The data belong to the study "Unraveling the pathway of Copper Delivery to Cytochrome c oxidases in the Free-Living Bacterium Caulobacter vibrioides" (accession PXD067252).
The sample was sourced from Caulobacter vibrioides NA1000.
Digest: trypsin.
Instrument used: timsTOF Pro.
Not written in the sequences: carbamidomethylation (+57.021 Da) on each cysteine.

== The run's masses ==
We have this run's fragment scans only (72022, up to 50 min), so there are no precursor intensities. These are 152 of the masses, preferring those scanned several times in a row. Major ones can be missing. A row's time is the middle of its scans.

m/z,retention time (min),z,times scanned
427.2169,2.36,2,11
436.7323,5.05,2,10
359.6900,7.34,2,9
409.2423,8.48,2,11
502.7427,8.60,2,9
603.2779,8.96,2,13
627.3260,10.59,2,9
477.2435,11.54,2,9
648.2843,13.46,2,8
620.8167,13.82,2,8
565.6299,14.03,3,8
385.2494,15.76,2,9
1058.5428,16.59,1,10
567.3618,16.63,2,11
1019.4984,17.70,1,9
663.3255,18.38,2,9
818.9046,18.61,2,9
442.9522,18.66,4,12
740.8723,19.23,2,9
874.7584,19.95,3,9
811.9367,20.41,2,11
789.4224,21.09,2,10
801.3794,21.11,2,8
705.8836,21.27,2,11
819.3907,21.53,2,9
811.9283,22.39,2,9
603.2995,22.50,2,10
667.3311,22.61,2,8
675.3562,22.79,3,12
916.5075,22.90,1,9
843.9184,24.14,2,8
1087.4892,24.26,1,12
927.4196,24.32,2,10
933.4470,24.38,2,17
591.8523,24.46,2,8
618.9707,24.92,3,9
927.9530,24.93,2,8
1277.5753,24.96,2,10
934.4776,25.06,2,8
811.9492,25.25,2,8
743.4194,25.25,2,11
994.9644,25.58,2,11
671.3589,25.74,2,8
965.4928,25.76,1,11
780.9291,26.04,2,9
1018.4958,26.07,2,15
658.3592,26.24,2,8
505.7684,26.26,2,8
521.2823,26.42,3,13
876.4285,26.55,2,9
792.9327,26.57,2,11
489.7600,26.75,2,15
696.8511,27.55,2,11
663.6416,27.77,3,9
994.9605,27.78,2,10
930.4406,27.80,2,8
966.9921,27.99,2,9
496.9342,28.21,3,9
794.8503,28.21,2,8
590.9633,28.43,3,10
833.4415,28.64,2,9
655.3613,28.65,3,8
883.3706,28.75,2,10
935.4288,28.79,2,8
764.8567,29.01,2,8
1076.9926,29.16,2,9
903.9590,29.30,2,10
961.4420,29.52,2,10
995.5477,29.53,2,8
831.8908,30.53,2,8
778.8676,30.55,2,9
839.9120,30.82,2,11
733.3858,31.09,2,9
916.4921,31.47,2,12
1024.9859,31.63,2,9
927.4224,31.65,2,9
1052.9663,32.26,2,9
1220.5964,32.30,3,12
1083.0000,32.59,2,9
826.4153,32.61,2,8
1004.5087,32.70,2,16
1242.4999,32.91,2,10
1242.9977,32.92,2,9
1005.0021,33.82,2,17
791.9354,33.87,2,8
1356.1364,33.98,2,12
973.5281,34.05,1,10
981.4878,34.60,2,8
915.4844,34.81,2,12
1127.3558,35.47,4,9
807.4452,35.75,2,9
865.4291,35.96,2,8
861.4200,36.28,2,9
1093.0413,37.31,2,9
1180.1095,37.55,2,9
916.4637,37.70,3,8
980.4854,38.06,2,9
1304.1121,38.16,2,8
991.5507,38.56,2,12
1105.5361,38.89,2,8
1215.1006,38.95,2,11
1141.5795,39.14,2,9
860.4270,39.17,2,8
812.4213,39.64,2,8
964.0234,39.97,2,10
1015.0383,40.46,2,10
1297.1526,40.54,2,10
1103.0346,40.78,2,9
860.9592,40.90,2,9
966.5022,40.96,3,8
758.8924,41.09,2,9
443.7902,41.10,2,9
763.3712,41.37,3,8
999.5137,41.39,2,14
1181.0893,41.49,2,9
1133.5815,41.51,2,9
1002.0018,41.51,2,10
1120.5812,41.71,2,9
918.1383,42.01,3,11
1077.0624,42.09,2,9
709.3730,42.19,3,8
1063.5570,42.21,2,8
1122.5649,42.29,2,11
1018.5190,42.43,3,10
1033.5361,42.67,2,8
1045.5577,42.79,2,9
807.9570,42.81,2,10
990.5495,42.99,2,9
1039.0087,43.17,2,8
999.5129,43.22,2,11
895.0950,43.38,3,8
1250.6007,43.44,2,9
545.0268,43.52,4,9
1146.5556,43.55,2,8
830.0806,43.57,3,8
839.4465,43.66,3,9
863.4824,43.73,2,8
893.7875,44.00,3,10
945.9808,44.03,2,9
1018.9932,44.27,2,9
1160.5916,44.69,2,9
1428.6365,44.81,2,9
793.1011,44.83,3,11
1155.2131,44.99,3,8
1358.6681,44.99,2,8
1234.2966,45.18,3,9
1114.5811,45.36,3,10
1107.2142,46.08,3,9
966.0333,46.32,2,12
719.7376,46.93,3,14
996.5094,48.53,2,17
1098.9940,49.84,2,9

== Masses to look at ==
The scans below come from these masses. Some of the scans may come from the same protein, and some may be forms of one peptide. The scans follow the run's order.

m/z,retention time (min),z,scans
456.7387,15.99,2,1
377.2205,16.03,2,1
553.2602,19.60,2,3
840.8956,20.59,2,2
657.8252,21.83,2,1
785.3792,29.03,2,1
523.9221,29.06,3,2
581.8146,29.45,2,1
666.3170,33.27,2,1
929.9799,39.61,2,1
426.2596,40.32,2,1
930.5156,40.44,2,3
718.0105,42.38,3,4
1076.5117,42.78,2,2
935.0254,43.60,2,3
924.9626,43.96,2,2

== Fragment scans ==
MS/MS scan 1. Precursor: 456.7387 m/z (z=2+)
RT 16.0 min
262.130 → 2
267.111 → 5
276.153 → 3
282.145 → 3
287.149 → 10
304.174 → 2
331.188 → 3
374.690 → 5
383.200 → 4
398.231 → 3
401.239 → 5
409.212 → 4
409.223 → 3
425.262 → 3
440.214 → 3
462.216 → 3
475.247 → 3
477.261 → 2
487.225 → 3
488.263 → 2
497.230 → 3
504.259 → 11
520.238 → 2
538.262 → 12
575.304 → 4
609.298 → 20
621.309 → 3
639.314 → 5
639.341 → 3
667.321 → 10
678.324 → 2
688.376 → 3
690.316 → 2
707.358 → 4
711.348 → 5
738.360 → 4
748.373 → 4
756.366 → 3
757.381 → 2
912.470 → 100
Call: FRAEYAR
Confidence in the match: 99%
Peak assignments:
287.149 b2-NH3
304.174 b2
374.690 y6-NH3(2+)
383.200 y6(2+)
409.223 y3
487.225 b4-NH3
504.259 b4
538.262 y4
609.298 y5
667.321 b5
738.360 b6
748.373 y6-NH3
912.470 parent

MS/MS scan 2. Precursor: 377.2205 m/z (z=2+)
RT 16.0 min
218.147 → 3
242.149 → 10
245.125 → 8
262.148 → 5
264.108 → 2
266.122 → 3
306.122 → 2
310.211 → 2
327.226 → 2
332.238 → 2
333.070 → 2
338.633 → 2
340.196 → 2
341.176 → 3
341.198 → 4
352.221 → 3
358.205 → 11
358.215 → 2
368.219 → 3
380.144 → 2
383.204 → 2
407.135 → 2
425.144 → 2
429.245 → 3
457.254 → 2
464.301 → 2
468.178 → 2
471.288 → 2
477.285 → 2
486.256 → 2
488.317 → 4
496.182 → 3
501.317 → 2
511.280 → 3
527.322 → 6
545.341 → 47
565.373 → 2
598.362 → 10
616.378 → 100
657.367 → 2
Call: HAGILSR
Confidence in the match: 99%
Peak assignments:
242.149 internal-AGI
245.125 y2-NH3
262.148 y2
266.122 b3
358.205 y3-NH3
368.219 parent-H2O(2+)
471.288 y4-NH3
488.317 y4
527.322 y5-H2O
545.341 y5
598.362 y6-H2O
616.378 y6

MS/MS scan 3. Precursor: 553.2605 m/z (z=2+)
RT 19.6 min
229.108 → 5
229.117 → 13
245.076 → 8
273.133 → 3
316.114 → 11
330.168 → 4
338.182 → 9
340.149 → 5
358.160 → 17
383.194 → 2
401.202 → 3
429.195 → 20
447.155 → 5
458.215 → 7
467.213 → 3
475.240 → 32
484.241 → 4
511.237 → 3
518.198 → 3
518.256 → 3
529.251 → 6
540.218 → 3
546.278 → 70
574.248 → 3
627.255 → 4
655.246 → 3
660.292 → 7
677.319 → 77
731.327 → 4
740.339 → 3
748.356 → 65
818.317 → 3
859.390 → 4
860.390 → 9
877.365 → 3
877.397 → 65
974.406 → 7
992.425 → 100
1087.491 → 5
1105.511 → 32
Call: IDEAMAHYR
Confidence in the match: 99%
Peak assignments:
229.117 b2
245.076 internal-DE
316.114 internal-DEA
330.168 a3
338.182 y2
340.149 b3-H2O
358.160 b3
401.202 a4
429.195 b4
447.155 internal-DEAM
458.215 y3-NH3
475.240 y3
529.251 y4-NH3
546.278 y4
660.292 y5-NH3
677.319 y5
731.327 y6-NH3
748.356 y6
859.390 y7-H2O
877.397 y7
974.406 y8-H2O
992.425 y8
1105.511 parent

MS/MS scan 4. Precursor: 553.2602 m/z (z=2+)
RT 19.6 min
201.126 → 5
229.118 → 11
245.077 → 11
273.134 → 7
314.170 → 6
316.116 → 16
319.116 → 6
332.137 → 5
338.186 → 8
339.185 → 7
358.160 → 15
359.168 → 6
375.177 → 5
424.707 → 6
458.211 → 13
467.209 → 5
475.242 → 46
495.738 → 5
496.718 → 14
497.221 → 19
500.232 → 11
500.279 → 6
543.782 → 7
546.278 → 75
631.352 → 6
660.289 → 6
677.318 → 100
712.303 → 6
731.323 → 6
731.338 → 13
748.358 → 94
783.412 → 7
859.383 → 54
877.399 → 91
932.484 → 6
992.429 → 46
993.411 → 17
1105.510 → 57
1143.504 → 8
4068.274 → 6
Same precursor as scan 3 and at about the same time. The peaks in common include that scan's b3, y2, y3, y4, y5, y6, y7 and y8.
Call: IDEAMAHYR
Confidence in the match: 99%
Peak assignments:
201.126 a2
229.118 b2
245.077 internal-DE
316.116 internal-DEA
338.186 y2
358.160 b3
458.211 y3-NH3
475.242 y3
496.718 y8(2+)
546.278 y4
660.289 y5-NH3
677.318 y5
731.323 y6-NH3
748.358 y6
859.383 y7-H2O
877.399 y7
992.429 y8
1105.510 parent

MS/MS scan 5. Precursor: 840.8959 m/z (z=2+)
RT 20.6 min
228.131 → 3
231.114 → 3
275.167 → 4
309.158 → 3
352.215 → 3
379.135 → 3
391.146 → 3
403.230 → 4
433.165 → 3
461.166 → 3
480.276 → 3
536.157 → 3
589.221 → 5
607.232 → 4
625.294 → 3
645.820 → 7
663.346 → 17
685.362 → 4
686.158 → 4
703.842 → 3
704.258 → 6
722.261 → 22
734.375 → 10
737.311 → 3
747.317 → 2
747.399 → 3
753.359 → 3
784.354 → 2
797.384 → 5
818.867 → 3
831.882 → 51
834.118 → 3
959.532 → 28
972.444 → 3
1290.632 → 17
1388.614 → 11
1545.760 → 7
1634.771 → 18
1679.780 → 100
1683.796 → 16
Call: QFDSEDPKAPYQQK
Confidence in the match: 99%
Peak assignments:
275.167 y2
403.230 y3
461.166 b4-NH3
480.276 y8(2+)
589.221 b5-H2O
607.232 b5
645.820 y11(2+)
663.346 y5
685.362 internal-PKAPYQ
704.258 b6-H2O
722.261 b6
734.375 y6
831.882 parent-H2O(2+)
959.532 y8
1290.632 y11
1388.614 b12-H2O

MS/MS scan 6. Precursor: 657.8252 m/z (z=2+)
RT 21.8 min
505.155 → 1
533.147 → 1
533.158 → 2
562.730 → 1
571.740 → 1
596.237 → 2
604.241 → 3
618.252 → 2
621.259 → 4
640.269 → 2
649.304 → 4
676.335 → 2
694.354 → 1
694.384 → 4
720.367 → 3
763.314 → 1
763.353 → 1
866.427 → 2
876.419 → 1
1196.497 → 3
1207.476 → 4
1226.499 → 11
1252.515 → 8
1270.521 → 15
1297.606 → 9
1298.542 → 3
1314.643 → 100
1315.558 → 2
Call: REYGDAALYTR
Confidence in the match: 90%
Peak assignments:
604.241 b5-NH3
621.259 b5
649.304 parent-NH3(2+)
694.384 y6
866.427 y8
876.419 b8
1314.643 parent

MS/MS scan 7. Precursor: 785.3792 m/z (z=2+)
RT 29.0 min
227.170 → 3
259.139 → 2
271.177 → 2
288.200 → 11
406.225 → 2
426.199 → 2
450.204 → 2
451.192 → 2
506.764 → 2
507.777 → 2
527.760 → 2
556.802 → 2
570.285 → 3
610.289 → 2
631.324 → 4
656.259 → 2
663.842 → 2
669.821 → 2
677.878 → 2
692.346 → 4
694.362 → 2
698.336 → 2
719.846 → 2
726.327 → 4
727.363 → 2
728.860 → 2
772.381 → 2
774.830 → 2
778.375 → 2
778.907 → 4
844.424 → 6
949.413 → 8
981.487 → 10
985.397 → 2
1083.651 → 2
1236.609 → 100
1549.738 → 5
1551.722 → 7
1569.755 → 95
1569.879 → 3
Call: WFPGTHGGVGGGGDIR
Confidence in the match: 99%
Peak assignments:
271.177 y2-NH3
288.200 y2
570.285 y13(2+)
610.289 y14-NH3(2+)
631.324 y7
692.346 y15(2+)
698.336 b15(2+)
726.327 b6
844.424 y10
981.487 y11
1236.609 y14
1569.755 parent

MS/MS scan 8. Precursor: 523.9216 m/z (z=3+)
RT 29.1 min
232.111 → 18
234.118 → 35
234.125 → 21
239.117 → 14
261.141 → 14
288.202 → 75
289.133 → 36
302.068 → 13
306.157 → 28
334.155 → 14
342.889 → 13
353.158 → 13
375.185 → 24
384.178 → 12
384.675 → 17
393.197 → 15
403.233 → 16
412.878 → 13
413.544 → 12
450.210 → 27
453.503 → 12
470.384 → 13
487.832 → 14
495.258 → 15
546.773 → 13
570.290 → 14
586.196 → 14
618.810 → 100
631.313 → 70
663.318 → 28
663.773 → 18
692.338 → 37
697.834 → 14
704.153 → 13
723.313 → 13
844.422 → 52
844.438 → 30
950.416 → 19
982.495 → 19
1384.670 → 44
Same neutral mass as scan 7, at another charge and at about the same time. Shared peaks include scan 7's y2, y7, y10, y13(2+) and y15(2+).
Call: WFPGTHGGVGGGGDIR
Confidence in the match: 90%
Peak assignments:
288.202 y2
306.157 a2
334.155 b2
353.158 internal-GTHG
403.233 y3
450.210 internal-PGTHG
570.290 y13(2+)
618.810 y14(2+)
631.313 y7
692.338 y15(2+)
844.422 y10

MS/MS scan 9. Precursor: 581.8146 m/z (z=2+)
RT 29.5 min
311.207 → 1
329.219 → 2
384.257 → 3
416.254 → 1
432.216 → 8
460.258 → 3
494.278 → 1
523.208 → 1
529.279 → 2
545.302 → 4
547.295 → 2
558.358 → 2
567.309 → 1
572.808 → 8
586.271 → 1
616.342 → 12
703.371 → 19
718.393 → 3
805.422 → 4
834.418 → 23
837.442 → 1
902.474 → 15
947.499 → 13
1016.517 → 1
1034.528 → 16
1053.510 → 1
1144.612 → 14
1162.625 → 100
Call: KSLMSALAADR
Confidence in the match: 99%
Peak assignments:
311.207 b3-H2O
329.219 b3
432.216 y4
460.258 b4
529.279 b5-H2O
545.302 y5
547.295 b5
572.808 parent-H2O(2+)
616.342 y6
703.371 y7
834.418 y8
947.499 y9
1016.517 y10-H2O
1034.528 y10
1162.625 parent

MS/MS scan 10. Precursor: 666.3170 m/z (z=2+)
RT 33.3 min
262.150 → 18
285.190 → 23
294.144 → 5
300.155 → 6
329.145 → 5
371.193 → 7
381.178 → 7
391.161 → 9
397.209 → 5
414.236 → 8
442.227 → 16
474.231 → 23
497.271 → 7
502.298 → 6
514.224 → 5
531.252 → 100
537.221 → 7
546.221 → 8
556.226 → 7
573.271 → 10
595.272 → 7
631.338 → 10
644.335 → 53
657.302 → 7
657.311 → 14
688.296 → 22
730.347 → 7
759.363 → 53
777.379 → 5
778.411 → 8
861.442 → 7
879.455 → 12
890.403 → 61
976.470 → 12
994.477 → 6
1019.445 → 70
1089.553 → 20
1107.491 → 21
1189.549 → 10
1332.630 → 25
Call: AAGLEMDIGPDSR
Confidence in the match: 99%
Peak assignments:
262.150 y2
300.155 internal-GLE
371.193 internal-AGLE
414.236 a5
442.227 b5
474.231 y4
514.224 y5-NH3
531.252 y5
573.271 b6
644.335 y6
657.311 parent-H2O(2+)
688.296 b7
759.363 y7
890.403 y8
1019.445 y9
1189.549 y11

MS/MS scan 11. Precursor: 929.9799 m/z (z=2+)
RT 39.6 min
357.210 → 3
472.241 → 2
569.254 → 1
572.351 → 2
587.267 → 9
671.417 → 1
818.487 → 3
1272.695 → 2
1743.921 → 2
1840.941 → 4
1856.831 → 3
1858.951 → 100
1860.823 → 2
Call: DKIDDPDEIFVGQVIR
Confidence in the match: 90%
Peak assignments:
357.210 b3
472.241 b4
569.254 b5-H2O
572.351 y5
587.267 b5
671.417 y6
818.487 y7
1272.695 y11
1743.921 y15
1858.951 parent

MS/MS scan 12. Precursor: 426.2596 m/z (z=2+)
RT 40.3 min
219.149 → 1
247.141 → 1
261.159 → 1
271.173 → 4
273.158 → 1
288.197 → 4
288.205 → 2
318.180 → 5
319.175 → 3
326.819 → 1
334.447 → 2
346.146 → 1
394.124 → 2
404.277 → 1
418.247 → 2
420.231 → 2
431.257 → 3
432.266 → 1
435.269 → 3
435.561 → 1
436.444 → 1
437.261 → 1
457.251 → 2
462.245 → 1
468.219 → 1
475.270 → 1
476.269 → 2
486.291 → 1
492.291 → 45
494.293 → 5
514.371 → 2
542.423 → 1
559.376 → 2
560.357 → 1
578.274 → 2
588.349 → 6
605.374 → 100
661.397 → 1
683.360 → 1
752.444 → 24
Call: VFLGFIR
Confidence in the match: 99%
Peak assignments:
219.149 a2
247.141 b2
261.159 internal-FL
271.173 y2-NH3
288.205 y2
318.180 internal-FLG
418.247 y3-NH3
435.269 y3
492.291 y4
588.349 y5-NH3
605.374 y5
752.444 y6

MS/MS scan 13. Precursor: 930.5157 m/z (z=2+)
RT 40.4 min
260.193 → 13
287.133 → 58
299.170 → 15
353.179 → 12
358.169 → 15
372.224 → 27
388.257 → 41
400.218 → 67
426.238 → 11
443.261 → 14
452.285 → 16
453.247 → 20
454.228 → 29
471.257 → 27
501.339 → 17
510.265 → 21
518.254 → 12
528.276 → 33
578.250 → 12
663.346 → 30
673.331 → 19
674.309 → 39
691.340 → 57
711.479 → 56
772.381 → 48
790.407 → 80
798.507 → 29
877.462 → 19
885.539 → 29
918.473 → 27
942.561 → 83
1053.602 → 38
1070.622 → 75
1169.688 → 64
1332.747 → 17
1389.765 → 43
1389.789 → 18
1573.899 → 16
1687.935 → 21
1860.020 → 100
Call: TANIAGYVQGSSPLLQIK
Confidence in the match: 99%
Peak assignments:
260.193 y2
287.133 b3
299.170 internal-ANI
372.224 a4
388.257 y3
400.218 b4
443.261 a5
452.285 internal-PLLQ
453.247 b5-H2O
454.228 b5-NH3
471.257 b5
501.339 y4
510.265 b6-H2O
528.276 b6
663.346 a7
673.331 b7-H2O
674.309 b7-NH3
691.340 b7
711.479 y6
790.407 b8
798.507 y7
885.539 y8
918.473 b9
942.561 y9
1053.602 y10-NH3
1070.622 y10
1169.688 y11
1332.747 y12
1389.765 y13
1573.899 y15
1687.935 y16
1860.020 parent

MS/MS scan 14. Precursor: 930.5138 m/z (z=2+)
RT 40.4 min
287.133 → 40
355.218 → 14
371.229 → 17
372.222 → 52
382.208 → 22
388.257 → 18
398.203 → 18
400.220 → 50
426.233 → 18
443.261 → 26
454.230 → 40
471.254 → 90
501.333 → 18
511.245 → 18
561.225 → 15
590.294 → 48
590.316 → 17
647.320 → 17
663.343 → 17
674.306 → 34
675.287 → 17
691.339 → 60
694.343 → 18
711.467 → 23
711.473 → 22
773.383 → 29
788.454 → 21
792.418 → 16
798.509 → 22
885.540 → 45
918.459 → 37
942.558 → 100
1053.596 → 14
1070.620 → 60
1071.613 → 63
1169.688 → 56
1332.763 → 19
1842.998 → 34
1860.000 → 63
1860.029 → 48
Same precursor as scan 13 and at about the same time. The peaks in common include scan 13's y4, y6, y7, y8, y9, y10, y11 and y12.
Call: TANIAGYVQGSSPLLQIK
Confidence in the match: 99%
Peak assignments:
287.133 b3
371.229 y3-NH3
372.222 a4
382.208 b4-H2O
388.257 y3
400.220 b4
443.261 a5
454.230 b5-NH3
471.254 b5
501.333 y4
511.245 b6-NH3
663.343 a7
674.306 b7-NH3
691.339 b7
711.473 y6
773.383 b8-NH3
798.509 y7
885.540 y8
918.459 b9
942.558 y9
1053.596 y10-NH3
1070.620 y10
1169.688 y11
1332.763 y12
1860.029 parent

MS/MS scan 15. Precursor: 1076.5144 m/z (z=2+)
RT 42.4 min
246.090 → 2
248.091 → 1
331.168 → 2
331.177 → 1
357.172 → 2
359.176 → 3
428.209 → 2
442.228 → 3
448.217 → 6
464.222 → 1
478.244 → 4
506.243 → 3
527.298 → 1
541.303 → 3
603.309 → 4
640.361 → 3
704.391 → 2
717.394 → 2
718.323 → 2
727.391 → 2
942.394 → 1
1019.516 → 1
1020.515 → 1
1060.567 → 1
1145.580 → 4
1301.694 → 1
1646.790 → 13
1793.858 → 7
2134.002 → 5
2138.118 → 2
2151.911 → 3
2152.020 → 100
Call: MGGLFPDWTQSIDNMSKPK
Confidence in the match: 90%
Peak assignments:
246.090 b3
359.176 b4
506.243 b5
718.323 b7
1019.516 y9
1020.515 y9+i
1646.790 y14
1793.858 y15
2152.020 parent

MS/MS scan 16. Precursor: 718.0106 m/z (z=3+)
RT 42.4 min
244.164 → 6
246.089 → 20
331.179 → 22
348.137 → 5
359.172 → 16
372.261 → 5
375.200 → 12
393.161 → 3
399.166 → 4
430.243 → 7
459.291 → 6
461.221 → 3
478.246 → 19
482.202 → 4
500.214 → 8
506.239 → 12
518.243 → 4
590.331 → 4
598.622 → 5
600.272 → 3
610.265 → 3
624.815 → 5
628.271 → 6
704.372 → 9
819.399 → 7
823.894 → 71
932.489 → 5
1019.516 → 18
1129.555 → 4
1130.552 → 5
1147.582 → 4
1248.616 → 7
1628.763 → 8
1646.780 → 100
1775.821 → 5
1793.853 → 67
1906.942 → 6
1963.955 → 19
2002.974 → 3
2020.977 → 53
Same neutral mass as scan 15, at another charge and at about the same time. The peaks in common include that scan's b3, b4, b5, y9, y14 and y15.
Call: MGGLFPDWTQSIDNMSKPK
Confidence in the match: 99%
Peak assignments:
244.164 y2
246.089 b3
331.179 a4
359.172 b4
372.261 y3
375.200 internal-GGLF
399.166 internal-PDW
459.291 y4
478.246 a5
500.214 internal-PDWT
506.239 b5
590.331 y5
624.815 y11(2+)
628.271 internal-PDWTQ
704.372 y6
819.399 y7
823.894 y14(2+)
932.489 y8
1019.516 y9
1129.555 y10-H2O
1130.552 y10-NH3
1147.582 y10
1248.616 y11
1628.763 y14-H2O
1646.780 y14
1775.821 y15-H2O
1793.853 y15
1906.942 y16
1963.955 y17
2002.974 y18-H2O
2020.977 y18

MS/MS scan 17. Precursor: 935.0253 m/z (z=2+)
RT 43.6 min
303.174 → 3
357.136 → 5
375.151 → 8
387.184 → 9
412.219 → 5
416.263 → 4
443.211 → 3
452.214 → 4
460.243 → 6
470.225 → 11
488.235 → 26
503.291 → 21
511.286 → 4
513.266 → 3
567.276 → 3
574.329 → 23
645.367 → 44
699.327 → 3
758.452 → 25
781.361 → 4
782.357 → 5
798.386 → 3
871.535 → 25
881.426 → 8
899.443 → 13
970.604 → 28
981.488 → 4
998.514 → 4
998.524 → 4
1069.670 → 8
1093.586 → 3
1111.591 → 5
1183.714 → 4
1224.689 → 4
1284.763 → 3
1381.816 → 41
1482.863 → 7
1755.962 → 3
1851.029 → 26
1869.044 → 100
Call: LSADTPTNVVLLAASIQR
Confidence in the match: 99%
Peak assignments:
303.174 y2
375.151 internal-SADT
387.184 b4
412.219 internal-PTNV
416.263 y3
460.243 a5
470.225 b5-H2O
488.235 b5
503.291 y4
511.286 internal-PTNVV
567.276 b6-H2O
574.329 y5
645.367 y6
758.452 y7
871.535 y8
881.426 b9-H2O
899.443 b9
970.604 y9
981.488 b10-NH3
998.514 b10
1069.670 y10
1093.586 b11-H2O
1111.591 b11
1183.714 y11
1224.689 b12
1284.763 y12
1381.816 y13
1482.863 y14
1755.962 y17
1869.044 parent

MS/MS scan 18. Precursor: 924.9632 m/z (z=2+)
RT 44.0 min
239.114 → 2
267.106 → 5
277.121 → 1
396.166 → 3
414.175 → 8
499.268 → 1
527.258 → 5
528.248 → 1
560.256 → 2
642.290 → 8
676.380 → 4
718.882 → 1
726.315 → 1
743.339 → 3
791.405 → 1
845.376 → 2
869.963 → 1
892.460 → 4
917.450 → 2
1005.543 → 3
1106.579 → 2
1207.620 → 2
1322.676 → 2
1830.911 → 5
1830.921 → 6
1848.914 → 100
Call: HEFLDTTLTDMVLSAR
Confidence in the match: 99%
Peak assignments:
239.114 a2
267.106 b2
396.166 b3-H2O
414.175 b3
499.268 a4
527.258 b4
642.290 b5
676.380 y6
743.339 b6
791.405 y7
892.460 y8
1005.543 y9
1106.579 y10
1207.620 y11
1322.676 y12
1848.914 parent

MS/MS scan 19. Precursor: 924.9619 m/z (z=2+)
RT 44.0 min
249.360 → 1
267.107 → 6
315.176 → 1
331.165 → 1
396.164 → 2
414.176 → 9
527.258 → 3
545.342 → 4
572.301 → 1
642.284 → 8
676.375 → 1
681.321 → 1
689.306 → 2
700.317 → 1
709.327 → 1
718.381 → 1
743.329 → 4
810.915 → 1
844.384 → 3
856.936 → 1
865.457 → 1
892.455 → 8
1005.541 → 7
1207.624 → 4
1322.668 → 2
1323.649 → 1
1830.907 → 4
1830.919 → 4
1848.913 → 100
Same precursor as scan 18 and at about the same time. Shared peaks include that scan's b4, b5, b6, y6, y8, y9, y11 and y12.
Call: HEFLDTTLTDMVLSAR
Confidence in the match: 99%
Peak assignments:
267.107 b2
315.176 y3-H2O
396.164 b3-H2O
414.176 b3
527.258 b4
545.342 y5
642.284 b5
676.375 y6
718.381 y13(2+)
743.329 b6
844.384 b7
892.455 y8
1005.541 y9
1207.624 y11
1322.668 y12
1848.913 parent

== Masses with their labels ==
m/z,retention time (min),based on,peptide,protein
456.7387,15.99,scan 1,FRAEYAR,Potassium binding protein Kbp (A0A0H3C9Z0)
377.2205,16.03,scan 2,HAGILSR,Potassium binding protein Kbp (A0A0H3C9Z0)
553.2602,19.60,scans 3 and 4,IDEAMAHYR,Potassium binding protein Kbp (A0A0H3C9Z0)
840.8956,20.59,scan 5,QFDSEDPKAPYQQK,Potassium binding protein Kbp (A0A0H3C9Z0)
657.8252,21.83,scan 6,REYGDAALYTR,Potassium binding protein Kbp (A0A0H3C9Z0)
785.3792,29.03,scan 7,WFPGTHGGVGGGGDIR,Potassium binding protein Kbp (A0A0H3C9Z0)
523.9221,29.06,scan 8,WFPGTHGGVGGGGDIR,Potassium binding protein Kbp (A0A0H3C9Z0)
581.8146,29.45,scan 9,KSLMSALAADR,Potassium binding protein Kbp (A0A0H3C9Z0)
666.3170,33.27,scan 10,AAGLEMDIGPDSR,Potassium binding protein Kbp (A0A0H3C9Z0)
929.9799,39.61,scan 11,DKIDDPDEIFVGQVIR,Potassium binding protein Kbp (A0A0H3C9Z0)
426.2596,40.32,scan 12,VFLGFIR,Potassium binding protein Kbp (A0A0H3C9Z0)
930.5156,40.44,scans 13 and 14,TANIAGYVQGSSPLLQIK,Potassium binding protein Kbp (A0A0H3C9Z0)
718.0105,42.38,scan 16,MGGLFPDWTQSIDNMSKPK,Potassium binding protein Kbp (A0A0H3C9Z0)
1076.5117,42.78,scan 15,MGGLFPDWTQSIDNMSKPK,Potassium binding protein Kbp (A0A0H3C9Z0)
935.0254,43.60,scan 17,LSADTPTNVVLLAASIQR,Potassium binding protein Kbp (A0A0H3C9Z0)
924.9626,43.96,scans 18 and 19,HEFLDTTLTDMVLSAR,Potassium binding protein Kbp (A0A0H3C9Z0)

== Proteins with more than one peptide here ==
- Scans 1, 2, 3, 4, 5, 6, 7, 8, 9, 10, 11, 12, 13, 14, 15, 16, 17, 18 and 19: 14 peptides of Potassium binding protein Kbp (CCNA_02779, A0A0H3C9Z0). These scans cover residues 15-32, 100-113, 119-127, 143-149, 162-179, 206-221, 249-278, 294-336, 412-422 and 429-444 of its 454 residues.